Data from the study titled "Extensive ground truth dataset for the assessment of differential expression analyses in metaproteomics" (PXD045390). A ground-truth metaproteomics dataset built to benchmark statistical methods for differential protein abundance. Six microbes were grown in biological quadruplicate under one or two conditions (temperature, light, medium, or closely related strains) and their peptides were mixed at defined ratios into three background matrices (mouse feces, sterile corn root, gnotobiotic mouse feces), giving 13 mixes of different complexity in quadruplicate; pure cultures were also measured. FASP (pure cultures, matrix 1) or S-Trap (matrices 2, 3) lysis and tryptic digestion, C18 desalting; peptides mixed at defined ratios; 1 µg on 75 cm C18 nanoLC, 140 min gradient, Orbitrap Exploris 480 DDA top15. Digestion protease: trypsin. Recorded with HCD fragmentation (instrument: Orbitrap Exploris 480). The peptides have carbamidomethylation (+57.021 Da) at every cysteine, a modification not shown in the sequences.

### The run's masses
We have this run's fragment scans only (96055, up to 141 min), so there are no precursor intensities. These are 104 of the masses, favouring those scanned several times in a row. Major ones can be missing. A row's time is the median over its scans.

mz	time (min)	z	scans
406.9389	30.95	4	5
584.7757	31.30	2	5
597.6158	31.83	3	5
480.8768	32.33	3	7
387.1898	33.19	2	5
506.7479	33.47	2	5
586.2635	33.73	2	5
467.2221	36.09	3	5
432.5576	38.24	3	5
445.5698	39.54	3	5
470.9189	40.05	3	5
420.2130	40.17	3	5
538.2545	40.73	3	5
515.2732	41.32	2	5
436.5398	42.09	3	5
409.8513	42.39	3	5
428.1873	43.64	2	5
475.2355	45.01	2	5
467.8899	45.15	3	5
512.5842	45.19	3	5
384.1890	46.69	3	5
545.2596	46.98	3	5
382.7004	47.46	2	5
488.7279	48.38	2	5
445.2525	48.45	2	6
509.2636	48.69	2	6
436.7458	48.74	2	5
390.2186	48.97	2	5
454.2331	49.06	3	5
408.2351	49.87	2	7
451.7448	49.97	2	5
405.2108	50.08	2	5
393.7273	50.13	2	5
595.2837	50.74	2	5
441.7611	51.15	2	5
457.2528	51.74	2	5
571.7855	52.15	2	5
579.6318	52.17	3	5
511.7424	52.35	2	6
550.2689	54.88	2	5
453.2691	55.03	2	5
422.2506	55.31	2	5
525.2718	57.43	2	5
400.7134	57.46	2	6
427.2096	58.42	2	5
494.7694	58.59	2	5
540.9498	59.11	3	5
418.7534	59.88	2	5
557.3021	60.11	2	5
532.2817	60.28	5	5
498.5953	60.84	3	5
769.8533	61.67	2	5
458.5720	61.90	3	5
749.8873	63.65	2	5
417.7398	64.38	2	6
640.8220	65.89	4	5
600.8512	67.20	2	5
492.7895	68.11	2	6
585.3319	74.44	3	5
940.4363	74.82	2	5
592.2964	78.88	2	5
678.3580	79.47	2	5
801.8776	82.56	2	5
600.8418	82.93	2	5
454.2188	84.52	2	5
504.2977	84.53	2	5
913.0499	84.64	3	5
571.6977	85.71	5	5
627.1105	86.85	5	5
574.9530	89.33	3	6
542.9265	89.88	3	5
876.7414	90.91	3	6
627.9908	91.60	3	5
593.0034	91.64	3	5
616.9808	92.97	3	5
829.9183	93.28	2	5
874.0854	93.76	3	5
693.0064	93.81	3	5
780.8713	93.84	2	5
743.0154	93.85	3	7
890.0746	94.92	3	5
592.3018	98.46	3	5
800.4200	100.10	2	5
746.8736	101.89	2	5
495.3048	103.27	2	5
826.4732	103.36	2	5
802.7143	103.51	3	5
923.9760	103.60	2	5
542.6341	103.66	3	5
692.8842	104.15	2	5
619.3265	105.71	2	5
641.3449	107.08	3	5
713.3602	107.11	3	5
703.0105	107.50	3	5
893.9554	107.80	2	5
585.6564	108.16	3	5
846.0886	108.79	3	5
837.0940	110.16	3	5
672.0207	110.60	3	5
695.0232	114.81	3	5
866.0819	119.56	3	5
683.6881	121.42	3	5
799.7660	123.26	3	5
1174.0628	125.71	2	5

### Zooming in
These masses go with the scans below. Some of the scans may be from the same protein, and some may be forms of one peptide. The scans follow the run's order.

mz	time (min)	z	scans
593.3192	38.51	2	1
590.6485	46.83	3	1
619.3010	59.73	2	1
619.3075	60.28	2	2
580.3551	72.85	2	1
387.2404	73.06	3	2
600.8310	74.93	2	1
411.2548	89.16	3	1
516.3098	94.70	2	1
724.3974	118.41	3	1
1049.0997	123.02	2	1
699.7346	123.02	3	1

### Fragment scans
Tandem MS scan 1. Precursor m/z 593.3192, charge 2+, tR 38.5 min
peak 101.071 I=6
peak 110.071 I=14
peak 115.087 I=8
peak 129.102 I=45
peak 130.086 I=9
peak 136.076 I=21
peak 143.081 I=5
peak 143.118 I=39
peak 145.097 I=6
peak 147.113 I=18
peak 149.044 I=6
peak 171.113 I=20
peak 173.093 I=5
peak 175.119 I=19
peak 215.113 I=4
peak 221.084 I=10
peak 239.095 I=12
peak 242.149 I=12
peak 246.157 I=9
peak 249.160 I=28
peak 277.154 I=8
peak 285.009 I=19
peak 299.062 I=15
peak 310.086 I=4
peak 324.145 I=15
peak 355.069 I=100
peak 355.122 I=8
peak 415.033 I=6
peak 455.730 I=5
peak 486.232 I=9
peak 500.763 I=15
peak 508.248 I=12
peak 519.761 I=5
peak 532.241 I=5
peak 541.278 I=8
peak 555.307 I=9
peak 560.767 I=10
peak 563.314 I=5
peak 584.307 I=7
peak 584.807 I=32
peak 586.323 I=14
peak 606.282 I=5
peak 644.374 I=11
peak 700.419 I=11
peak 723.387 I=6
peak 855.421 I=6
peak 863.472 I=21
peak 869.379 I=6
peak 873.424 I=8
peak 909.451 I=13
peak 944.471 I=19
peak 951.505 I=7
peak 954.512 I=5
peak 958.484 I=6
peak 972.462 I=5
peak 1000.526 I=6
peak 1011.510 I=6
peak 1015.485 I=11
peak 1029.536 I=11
Labelled peaks: 175.12 y1; 700.42 y7; 958.48 y9; 1029.54 y10; 486.23 b4; 855.42 b8; 954.51 b9; 1011.51 b10; 215.11 y2-NH3; 584.31 prec-H2O++; 584.81 prec-NH3++; 101.07 Q immonium
Likeliest peptide: RAEEAGQLVGR
Confidence: 80%
Not ruled out: n/a
From: Probable MCP type chemoreceptor (mcpY2, Q1M535, Rhizobium johnstonii), if the peptide is right

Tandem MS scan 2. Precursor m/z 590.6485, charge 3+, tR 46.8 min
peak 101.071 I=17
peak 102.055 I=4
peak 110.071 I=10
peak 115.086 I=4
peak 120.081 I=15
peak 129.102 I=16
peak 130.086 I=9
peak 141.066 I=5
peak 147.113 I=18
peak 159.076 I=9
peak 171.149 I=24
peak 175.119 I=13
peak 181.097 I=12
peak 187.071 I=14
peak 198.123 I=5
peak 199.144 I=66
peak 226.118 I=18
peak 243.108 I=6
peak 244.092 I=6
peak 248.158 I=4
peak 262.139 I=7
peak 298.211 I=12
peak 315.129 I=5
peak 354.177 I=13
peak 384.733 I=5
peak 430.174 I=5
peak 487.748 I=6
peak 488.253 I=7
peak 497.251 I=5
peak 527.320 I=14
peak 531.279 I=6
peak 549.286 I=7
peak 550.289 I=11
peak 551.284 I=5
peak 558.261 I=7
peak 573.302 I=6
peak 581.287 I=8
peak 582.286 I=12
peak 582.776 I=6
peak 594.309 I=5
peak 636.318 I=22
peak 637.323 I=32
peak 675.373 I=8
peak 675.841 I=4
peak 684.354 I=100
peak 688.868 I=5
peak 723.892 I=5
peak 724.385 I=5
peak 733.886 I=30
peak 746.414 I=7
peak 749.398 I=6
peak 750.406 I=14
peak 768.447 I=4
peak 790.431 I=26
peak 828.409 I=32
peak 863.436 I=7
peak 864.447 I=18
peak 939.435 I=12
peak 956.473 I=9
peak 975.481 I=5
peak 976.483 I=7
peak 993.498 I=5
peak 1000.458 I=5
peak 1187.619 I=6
Labelled peaks: 147.11 y1; 384.73 y8++; 723.89 y14++; 1000.46 b9; 129.10 y1-H2O; 130.09 y1-NH3; 101.07 Q immonium; 110.07 H immonium; 120.08 F immonium
Likeliest peptide: SSFAQADRHPAAPTALK picked at isotope +2
Confidence: 60%
Not ruled out: n/a
From: Probable MCP type chemoreceptor (mcpY2, Q1M535, Rhizobium johnstonii), if the peptide is right

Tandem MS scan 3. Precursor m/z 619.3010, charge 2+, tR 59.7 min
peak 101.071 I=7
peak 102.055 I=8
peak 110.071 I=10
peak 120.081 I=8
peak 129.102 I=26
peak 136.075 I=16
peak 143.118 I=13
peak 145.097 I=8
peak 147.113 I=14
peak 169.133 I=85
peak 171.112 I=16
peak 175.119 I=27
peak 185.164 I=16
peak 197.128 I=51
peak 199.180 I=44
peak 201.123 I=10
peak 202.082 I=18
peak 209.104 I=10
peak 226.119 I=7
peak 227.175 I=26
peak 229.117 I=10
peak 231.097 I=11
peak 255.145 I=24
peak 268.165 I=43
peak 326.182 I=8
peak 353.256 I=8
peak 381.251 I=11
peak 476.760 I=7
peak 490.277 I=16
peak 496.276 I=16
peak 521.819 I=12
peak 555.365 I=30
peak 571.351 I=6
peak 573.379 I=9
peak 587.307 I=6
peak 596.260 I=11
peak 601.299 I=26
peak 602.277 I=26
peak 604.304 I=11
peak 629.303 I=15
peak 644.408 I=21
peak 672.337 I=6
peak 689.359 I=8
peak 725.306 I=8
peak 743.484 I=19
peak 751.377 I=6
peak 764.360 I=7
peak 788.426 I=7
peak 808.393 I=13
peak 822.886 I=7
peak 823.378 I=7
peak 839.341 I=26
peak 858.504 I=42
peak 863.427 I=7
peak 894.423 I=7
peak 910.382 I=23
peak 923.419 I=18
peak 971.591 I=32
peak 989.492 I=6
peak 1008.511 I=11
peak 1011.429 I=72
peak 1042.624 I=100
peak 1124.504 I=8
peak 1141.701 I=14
Labelled peaks: 175.12 y1; 596.26 y4; 725.31 y5; 839.34 y6; 910.38 y7; 1011.43 y8; 1124.50 y9; 227.18 b2; 381.25 b4-H2O; 496.28 b5-NH3; 199.18 a2; 102.06 E immonium; 120.08 F immonium
Likeliest peptide: ILTANENFCR
Confidence: 50%
Not ruled out: IITANENFCR, 50%
From: Probable MCP type chemoreceptor (mcpY2, Q1M535, Rhizobium johnstonii)

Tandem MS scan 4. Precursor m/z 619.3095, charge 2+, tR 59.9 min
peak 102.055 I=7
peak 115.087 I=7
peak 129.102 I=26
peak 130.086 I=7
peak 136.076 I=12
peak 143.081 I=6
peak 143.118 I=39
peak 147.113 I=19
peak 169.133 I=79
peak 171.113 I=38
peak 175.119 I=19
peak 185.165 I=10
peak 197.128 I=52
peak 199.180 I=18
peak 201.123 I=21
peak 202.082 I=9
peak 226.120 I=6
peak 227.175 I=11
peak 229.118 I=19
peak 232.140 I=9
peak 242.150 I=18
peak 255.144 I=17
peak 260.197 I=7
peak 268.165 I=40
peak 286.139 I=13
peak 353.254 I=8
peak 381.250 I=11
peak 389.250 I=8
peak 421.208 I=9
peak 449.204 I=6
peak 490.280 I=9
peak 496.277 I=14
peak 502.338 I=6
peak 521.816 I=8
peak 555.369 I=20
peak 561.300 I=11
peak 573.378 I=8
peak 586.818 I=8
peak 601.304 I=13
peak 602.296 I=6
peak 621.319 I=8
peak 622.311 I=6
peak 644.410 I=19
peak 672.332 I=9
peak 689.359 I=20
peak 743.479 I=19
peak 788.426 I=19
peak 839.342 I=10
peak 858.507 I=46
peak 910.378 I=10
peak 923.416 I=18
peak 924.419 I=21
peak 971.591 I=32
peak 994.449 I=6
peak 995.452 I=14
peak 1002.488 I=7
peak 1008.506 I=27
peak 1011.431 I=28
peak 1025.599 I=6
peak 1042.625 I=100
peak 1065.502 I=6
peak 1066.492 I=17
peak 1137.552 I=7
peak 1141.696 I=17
Labelled peaks: 175.12 y1; 839.34 y6; 910.38 y7; 1011.43 y8; 227.18 b2; 381.25 b4-H2O; 496.28 b5-NH3; 199.18 a2; 102.06 E immonium
Likeliest peptide: ILTANENFCR
Confidence: 25%
Not ruled out: IITANENFCR, 25%
From: Probable MCP type chemoreceptor (mcpY2, Q1M535, Rhizobium johnstonii), if the peptide is right

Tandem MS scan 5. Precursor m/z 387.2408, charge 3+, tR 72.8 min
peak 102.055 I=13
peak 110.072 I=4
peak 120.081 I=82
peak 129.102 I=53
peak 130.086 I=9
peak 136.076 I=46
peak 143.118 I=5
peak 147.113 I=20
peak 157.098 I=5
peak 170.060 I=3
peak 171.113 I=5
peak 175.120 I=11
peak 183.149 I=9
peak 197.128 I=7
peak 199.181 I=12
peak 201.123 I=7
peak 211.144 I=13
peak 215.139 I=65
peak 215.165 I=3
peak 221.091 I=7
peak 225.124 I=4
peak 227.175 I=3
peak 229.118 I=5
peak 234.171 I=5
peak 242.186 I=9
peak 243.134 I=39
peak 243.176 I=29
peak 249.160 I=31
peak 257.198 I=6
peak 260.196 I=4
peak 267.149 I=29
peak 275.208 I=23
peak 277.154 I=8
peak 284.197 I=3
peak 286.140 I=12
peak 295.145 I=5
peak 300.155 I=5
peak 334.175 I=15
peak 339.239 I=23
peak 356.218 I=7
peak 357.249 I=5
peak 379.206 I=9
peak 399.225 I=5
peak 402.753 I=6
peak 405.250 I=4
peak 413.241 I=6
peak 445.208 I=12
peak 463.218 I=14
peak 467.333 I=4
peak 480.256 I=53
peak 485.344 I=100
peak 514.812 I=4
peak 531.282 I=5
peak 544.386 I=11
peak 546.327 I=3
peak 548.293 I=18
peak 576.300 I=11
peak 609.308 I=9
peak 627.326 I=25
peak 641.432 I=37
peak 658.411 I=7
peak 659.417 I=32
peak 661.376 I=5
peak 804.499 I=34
Labelled peaks: 147.11 y1; 275.21 y2; 485.34 y4; 243.18 y4++; 641.43 y6; 804.50 y7; 402.75 y7++; 243.13 b2; 356.22 b3; 576.30 b5; 129.10 y1-H2O; 130.09 y1-NH3; 257.20 y2-H2O; 467.33 y4-H2O; 284.20 y5-NH3++; 514.81 y9-H2O++; 225.12 b2-H2O; 215.14 a2; 157.10 internal-GV; 183.15 internal-PL-CO; 197.13 internal-VP; 211.14 internal-PL; 221.09 internal-YG; 242.19 internal-LK; 249.16 internal-LY-CO; 277.15 internal-LY; 334.18 internal-LYG; 339.24 internal-PLK; 463.22 internal-ELYG; 102.06 E immonium; 136.08 Y immonium
Likeliest peptide: LELYGVPLKK
Confidence: 99%
Not ruled out: n/a
From: Ferric uptake regulation protein (fur, O07315, Rhizobium leguminosarum)

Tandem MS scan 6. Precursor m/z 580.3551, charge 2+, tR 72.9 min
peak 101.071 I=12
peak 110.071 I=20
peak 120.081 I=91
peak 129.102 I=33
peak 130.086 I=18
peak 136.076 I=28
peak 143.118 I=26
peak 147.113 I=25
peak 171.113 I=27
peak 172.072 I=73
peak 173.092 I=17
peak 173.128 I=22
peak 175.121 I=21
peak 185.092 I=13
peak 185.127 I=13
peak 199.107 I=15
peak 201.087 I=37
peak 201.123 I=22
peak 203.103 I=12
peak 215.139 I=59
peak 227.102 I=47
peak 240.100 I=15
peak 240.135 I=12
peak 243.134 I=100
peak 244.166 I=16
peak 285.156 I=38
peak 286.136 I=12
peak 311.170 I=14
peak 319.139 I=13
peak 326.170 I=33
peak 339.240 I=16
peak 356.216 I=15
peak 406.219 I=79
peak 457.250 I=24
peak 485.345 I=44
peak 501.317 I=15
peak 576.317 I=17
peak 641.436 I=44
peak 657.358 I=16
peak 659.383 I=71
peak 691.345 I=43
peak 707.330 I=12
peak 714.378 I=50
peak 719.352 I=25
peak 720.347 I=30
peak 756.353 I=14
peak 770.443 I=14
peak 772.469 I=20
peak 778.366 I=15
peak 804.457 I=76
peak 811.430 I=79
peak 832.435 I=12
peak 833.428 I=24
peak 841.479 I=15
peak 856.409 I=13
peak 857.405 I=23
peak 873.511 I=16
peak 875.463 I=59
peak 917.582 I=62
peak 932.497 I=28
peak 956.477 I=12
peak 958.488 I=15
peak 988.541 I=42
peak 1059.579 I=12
The same neutral mass as scan 5, in a different charge state and at about the same time. The peaks in common include scan 5's b2, b3, y1, y4 and y6.
Labelled peaks: 147.11 y1; 485.35 y4; 641.44 y6; 917.58 y8; 243.13 b2; 356.22 b3; 129.10 y1-H2O; 130.09 y1-NH3; 657.36 b6-H2O; 215.14 a2; 339.24 internal-PLK; 136.08 Y immonium
Likeliest peptide: LELYGVPLKK
Confidence: 98%
Not ruled out: n/a
From: Ferric uptake regulation protein (fur, O07315, Rhizobium leguminosarum)
Probable second peptide in the scan: GNLAIDGCIVK, 2+, precursor 580.31. Ions: 172.07 b2; 285.16 b3; 576.32 y5; 691.35 y6; 875.46 y8

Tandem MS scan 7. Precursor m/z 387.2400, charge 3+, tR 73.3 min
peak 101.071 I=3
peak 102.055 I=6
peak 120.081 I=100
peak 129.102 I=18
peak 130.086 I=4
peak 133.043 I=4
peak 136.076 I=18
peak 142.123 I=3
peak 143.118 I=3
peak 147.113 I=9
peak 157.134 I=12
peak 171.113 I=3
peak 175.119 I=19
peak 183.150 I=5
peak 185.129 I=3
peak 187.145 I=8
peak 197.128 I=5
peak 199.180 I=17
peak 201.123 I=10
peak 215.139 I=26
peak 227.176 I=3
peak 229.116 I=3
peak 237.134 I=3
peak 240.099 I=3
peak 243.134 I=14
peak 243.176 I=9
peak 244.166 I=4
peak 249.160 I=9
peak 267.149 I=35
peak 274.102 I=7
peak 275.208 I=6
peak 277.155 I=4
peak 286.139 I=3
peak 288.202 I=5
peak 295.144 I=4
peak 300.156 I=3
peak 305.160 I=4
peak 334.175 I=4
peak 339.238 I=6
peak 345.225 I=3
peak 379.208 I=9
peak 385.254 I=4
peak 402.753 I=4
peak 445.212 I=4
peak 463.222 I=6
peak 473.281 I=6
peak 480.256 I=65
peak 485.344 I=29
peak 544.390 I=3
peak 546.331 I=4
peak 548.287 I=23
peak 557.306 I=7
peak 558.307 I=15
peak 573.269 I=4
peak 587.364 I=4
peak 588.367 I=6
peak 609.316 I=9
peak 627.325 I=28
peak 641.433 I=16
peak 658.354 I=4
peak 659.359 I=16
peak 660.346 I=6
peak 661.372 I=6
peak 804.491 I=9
Same precursor as scan 5 and at about the same time. Shared peaks include that scan's b2, y1, y2, y4, y4++, y6, y7 and y7++.
Labelled peaks: 147.11 y1; 275.21 y2; 485.34 y4; 243.18 y4++; 641.43 y6; 804.49 y7; 402.75 y7++; 243.13 b2; 129.10 y1-H2O; 130.09 y1-NH3; 215.14 a2; 334.18 internal-LYG; 339.24 internal-PLK; 463.22 internal-ELYG; 102.06 E immonium; 136.08 Y immonium
Likeliest peptide: LELYGVPLKK
Confidence: 99%
Not ruled out: n/a
From: Ferric uptake regulation protein (fur, O07315, Rhizobium leguminosarum)

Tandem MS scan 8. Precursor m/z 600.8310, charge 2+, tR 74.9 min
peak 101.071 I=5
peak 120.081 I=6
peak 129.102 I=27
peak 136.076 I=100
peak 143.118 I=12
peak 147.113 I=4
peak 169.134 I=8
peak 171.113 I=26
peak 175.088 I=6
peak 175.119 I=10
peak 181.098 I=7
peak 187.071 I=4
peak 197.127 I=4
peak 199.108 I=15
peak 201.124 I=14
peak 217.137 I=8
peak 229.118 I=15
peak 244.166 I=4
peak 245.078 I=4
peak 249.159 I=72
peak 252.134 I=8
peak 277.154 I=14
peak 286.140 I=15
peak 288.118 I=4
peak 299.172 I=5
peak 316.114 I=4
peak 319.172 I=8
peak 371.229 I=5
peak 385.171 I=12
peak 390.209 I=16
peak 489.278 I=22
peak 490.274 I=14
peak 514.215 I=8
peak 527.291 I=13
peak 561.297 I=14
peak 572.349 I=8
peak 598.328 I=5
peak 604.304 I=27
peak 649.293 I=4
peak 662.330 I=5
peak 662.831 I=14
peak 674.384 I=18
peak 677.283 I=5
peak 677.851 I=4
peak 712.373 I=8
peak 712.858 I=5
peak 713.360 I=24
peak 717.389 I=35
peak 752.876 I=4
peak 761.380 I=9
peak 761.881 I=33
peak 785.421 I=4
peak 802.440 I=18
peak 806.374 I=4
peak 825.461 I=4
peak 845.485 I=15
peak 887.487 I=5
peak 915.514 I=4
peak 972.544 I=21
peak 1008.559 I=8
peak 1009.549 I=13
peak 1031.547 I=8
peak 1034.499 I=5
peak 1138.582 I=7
Labelled peaks: 175.12 y1; 561.30 y5; 674.38 y6; 802.44 y7; 915.51 y8; 972.54 y9; 229.12 b2; 286.14 b3; 785.42 y7-NH3; 201.12 a2; 101.07 Q immonium
Likeliest peptide: VEGLQLATVDR
Confidence: 99%
Not ruled out: n/a
From: PIN domain-containing protein (RL3441, Q1MDP8, Rhizobium johnstonii)
Probable second peptide in the scan: LYPTADEYKLDVASGR, 3+, precursor 599.97. Ions: 277.15 b2; 319.17 y3; 390.21 y4; 489.28 y5; 604.30 y6; 717.39 y7; 845.49 y8

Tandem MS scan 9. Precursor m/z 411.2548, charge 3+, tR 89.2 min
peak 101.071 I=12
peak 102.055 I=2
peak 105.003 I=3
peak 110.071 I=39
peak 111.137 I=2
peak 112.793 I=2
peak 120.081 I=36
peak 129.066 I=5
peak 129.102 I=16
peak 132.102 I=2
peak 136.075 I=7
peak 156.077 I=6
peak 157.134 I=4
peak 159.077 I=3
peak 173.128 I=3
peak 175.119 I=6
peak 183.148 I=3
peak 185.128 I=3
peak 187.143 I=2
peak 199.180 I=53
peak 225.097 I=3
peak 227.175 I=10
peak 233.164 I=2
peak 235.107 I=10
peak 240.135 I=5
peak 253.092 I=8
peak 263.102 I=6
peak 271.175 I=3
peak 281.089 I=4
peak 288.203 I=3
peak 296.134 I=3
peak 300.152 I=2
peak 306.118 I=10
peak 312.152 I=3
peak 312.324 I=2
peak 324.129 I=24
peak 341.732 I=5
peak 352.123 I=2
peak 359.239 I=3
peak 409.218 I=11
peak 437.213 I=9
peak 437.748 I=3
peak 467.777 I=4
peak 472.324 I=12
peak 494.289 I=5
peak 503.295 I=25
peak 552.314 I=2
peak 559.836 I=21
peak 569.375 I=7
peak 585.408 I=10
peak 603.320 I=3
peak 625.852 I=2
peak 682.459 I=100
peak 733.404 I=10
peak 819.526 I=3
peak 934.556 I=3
Labelled peaks: 132.10 y1; 288.20 y2; 472.32 y4; 585.41 y5; 682.46 y6; 341.73 y6++; 819.53 y7; 467.78 y8++; 503.30 y9++; 559.84 y10++; 227.18 b2; 271.18 y2-NH3; 494.29 y9-H2O++; 199.18 a2; 157.13 internal-LA-CO; 185.13 internal-LA; 225.10 internal-DH-CO; 253.09 internal-DH; 300.15 internal-LAD; 324.13 internal-ADH; 437.21 internal-LADH; 110.07 H immonium
Likeliest peptide: LLADHPLALRL
Confidence: 99%
Not ruled out: n/a
From: PIN domain-containing protein (RL3441, Q1MDP8, Rhizobium johnstonii)

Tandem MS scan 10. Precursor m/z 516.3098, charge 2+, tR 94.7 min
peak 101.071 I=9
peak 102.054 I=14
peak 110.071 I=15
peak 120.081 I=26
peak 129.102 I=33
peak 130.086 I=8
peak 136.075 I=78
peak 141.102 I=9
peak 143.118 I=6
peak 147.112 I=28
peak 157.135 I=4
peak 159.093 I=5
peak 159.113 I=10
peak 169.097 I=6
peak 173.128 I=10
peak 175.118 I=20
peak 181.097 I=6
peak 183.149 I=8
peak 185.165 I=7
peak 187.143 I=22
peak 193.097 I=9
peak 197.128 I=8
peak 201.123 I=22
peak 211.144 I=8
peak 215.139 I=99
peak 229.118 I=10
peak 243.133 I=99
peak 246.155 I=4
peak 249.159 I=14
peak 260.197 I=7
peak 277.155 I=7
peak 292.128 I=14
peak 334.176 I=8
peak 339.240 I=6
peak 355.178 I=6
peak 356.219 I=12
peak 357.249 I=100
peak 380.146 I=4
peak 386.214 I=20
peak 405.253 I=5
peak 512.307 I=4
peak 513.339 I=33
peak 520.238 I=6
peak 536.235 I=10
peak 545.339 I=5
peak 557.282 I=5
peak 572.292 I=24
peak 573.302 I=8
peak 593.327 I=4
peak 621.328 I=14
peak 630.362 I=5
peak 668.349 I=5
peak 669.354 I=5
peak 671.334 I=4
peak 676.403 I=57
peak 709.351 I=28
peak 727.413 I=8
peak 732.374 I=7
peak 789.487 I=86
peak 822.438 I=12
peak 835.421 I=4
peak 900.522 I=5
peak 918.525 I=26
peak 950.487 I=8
Against scan 6, the neutral mass is about 128.09 Da lighter. Shared peaks include scan 6's b2, b3 and y1. Shifted by that mass: that scan's y4 to 357.25 (y3 here), y6 to 513.34 (y5 here), y8 to 789.49 (y7 here).
Labelled peaks: 147.11 y1; 260.20 y2; 357.25 y3; 513.34 y5; 676.40 y6; 789.49 y7; 918.53 y8; 243.13 b2; 356.22 b3; 129.10 y1-H2O; 130.09 y1-NH3; 339.24 y3-H2O; 900.52 y8-H2O; 215.14 a2; 183.15 internal-PL-CO; 197.13 internal-VP; 211.14 internal-PL; 249.16 internal-LY-CO; 277.16 internal-LY; 334.18 internal-LYG; 102.05 E immonium; 136.08 Y immonium
Likeliest peptide: LELYGVPLK
Confidence: 99%
Not ruled out: n/a
From: Ferric uptake regulation protein (fur, O07315, Rhizobium leguminosarum)
Probable second peptide in the scan: LKTDYVDLYQIHWPNR, 4+, precursor 516.02. Ions: 175.12 y1; 386.21 y3; 572.29 y4; 621.33 b5; 709.35 y5; 822.44 y6; 835.42 b7; 950.49 y7

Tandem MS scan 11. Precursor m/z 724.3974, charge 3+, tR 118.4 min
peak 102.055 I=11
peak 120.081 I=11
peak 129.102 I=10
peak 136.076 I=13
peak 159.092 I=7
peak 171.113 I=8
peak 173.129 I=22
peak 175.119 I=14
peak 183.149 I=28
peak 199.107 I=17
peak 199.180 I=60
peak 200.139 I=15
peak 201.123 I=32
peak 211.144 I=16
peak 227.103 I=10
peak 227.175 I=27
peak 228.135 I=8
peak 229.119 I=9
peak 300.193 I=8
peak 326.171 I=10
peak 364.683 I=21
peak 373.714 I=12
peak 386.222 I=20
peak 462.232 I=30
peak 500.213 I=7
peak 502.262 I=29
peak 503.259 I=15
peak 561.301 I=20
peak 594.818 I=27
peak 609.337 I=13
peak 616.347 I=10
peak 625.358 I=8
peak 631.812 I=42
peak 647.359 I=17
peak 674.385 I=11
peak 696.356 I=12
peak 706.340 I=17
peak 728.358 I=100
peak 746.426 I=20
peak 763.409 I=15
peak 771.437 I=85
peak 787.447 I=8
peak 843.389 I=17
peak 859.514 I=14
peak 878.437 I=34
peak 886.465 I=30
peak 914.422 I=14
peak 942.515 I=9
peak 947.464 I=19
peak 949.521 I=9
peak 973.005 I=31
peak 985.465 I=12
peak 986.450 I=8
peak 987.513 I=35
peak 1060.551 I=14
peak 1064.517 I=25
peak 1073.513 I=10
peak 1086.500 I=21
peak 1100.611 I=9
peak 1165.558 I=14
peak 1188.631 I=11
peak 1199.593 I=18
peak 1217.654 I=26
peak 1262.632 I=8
Labelled peaks: 175.12 y1; 502.26 y4; 728.36 y6; 364.68 y6++; 843.39 y7; 914.42 y8; 985.47 y9; 1086.50 y10; 1199.59 y11; 973.01 y18++; 227.18 b2; 199.18 a2; 326.17 internal-PID; 102.06 E immonium
Likeliest peptide: ILPIDIAHVITAADPEPETR
Confidence: 90%
Not ruled out: n/a
From: PIN domain-containing protein (RL3441, Q1MDP8, Rhizobium johnstonii)
Probable second peptide in the scan: SLVETIDADELTDPLVGTER, 3+, precursor 725.03. Ions: 201.12 b2; 300.19 b3; 462.23 y4; 561.30 y5; 674.39 y6; 771.44 y7; 886.47 y8; 987.51 y9

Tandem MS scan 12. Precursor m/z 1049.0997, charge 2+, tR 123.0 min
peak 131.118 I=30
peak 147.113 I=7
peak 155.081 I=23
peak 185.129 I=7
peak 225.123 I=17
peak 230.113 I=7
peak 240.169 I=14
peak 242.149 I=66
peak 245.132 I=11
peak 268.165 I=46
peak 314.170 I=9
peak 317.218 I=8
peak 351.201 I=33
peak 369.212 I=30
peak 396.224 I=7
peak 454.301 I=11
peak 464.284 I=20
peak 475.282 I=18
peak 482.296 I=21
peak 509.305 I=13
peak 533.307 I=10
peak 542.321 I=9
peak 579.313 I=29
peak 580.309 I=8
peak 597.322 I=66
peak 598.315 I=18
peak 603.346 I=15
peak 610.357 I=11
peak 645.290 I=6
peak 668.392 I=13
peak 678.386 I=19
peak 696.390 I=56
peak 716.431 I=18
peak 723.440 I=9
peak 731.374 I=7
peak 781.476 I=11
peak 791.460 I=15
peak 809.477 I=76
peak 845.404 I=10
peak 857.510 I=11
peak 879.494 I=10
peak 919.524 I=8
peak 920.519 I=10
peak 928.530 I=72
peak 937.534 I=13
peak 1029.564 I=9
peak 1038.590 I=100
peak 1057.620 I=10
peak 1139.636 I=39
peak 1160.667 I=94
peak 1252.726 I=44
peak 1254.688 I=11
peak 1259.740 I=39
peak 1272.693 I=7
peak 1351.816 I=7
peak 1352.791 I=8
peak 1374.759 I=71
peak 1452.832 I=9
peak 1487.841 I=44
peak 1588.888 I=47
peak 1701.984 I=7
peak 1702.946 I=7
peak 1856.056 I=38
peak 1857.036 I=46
Labelled peaks: 147.11 y1; 317.22 y3; 475.28 y5; 603.35 y6; 716.43 y7; 879.49 y8; 1160.67 y11; 1259.74 y12; 1374.76 y13; 1487.84 y14; 1588.89 y15; 1701.98 y16; 1856.06 y18; 928.53 y18++; 242.15 b2; 396.22 b4; 509.31 b5; 610.36 b6; 723.44 b7; 937.53 b9; 1029.56 y10-H2O; 225.12 b2-NH3; 919.52 b9-H2O; 920.52 b9-NH3; 155.08 internal-PG; 268.17 internal-PGL; 369.21 internal-PGLT; 482.30 internal-PGLTL; 597.32 internal-PGLTLD
Likeliest peptide: LQPGLTLDVIPAYLQGTGLK
Confidence: 99%
Not ruled out: n/a
From: PIN domain-containing protein (RL3441, Q1MDP8, Rhizobium johnstonii)
Probable second peptide in the scan: MLLDGDTVLTPPVAAVESLR, 2+, precursor 1049.07. Ions: 245.13 b2; 645.29 b6; 845.40 b8; 1038.59 y10; 1139.64 y11; 1252.73 y12; 1452.83 y14

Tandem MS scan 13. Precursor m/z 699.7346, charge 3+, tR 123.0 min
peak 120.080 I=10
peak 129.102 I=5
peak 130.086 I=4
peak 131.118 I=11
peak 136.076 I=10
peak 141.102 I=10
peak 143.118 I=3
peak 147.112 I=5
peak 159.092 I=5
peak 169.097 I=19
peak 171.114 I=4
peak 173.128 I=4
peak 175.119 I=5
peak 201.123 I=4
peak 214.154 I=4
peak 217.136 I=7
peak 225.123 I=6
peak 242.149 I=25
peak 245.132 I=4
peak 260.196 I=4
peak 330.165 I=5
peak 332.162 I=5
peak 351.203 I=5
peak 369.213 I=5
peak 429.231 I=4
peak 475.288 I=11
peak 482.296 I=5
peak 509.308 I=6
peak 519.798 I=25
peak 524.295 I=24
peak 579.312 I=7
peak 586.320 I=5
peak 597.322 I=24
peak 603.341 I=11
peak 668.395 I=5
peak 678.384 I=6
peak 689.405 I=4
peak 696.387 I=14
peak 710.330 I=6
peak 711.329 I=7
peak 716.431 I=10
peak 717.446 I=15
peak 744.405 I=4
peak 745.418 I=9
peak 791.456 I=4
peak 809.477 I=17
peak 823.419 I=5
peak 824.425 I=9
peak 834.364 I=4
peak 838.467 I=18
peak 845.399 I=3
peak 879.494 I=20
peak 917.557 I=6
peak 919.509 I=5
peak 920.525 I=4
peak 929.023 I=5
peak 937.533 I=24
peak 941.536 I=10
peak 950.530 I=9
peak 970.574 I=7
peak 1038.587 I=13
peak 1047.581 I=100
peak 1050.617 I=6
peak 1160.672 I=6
The same neutral mass as scan 12, at another charge and at about the same time. The peaks in common include that scan's b5, b9, y1, y5, y6, y7, y8 and y11.
Labelled peaks: 147.11 y1; 260.20 y2; 475.29 y5; 603.34 y6; 716.43 y7; 879.49 y8; 950.53 y9; 1047.58 y10; 524.30 y10++; 1160.67 y11; 242.15 b2; 509.31 b5; 838.47 b8; 937.53 b9; 1050.62 b10; 129.10 y1-H2O; 130.09 y1-NH3; 201.12 y4-NH3++; 586.32 y6-NH3; 225.12 b2-NH3; 214.15 a2; 141.10 internal-PA-CO; 143.12 internal-GL-CO; 169.10 internal-PA; 171.11 internal-GL; 330.17 internal-TLD; 332.16 internal-PAY; 369.21 internal-PGLT; 429.23 internal-TLDV; 482.30 internal-PGLTL; 597.32 internal-PGLTLD; 136.08 Y immonium
Likeliest peptide: LQPGLTLDVIPAYLQGTGLK
Confidence: 99%
Not ruled out: n/a
From: PIN domain-containing protein (RL3441, Q1MDP8, Rhizobium johnstonii)

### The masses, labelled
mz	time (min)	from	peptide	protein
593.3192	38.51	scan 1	RAEEAGQLVGR (uncertain)	mcpY2, if the peptide is right
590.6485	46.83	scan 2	SSFAQADRHPAAPTALK picked at isotope +2 (uncertain)	mcpY2, if the peptide is right
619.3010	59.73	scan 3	ILTANENFCR (I or L uncertain)	mcpY2
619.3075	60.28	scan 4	ILTANENFCR (only a guess)	mcpY2, if the peptide is right
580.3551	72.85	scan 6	LELYGVPLKK	fur
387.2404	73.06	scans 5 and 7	LELYGVPLKK	fur
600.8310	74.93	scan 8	VEGLQLATVDR	PIN domain-containing protein (Q1MDP8)
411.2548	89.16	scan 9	LLADHPLALRL	PIN domain-containing protein (Q1MDP8)
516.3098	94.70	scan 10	LELYGVPLK	fur
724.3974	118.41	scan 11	ILPIDIAHVITAADPEPETR	PIN domain-containing protein (Q1MDP8)
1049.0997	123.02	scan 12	LQPGLTLDVIPAYLQGTGLK	PIN domain-containing protein (Q1MDP8)
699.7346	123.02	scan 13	LQPGLTLDVIPAYLQGTGLK	PIN domain-containing protein (Q1MDP8)

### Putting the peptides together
- Scans 5, 6, 7 and 10: 2 peptides of Ferric uptake regulation protein (fur, O07315, Rhizobium leguminosarum). These scans cover residues 130-139 of its 142 residues.
- Scans 8, 9, 11, 12 and 13: 4 peptides of PIN domain-containing protein (RL3441, Q1MDP8, Rhizobium johnstonii). These scans cover residues 55-94 and 107-128 of its 128 residues.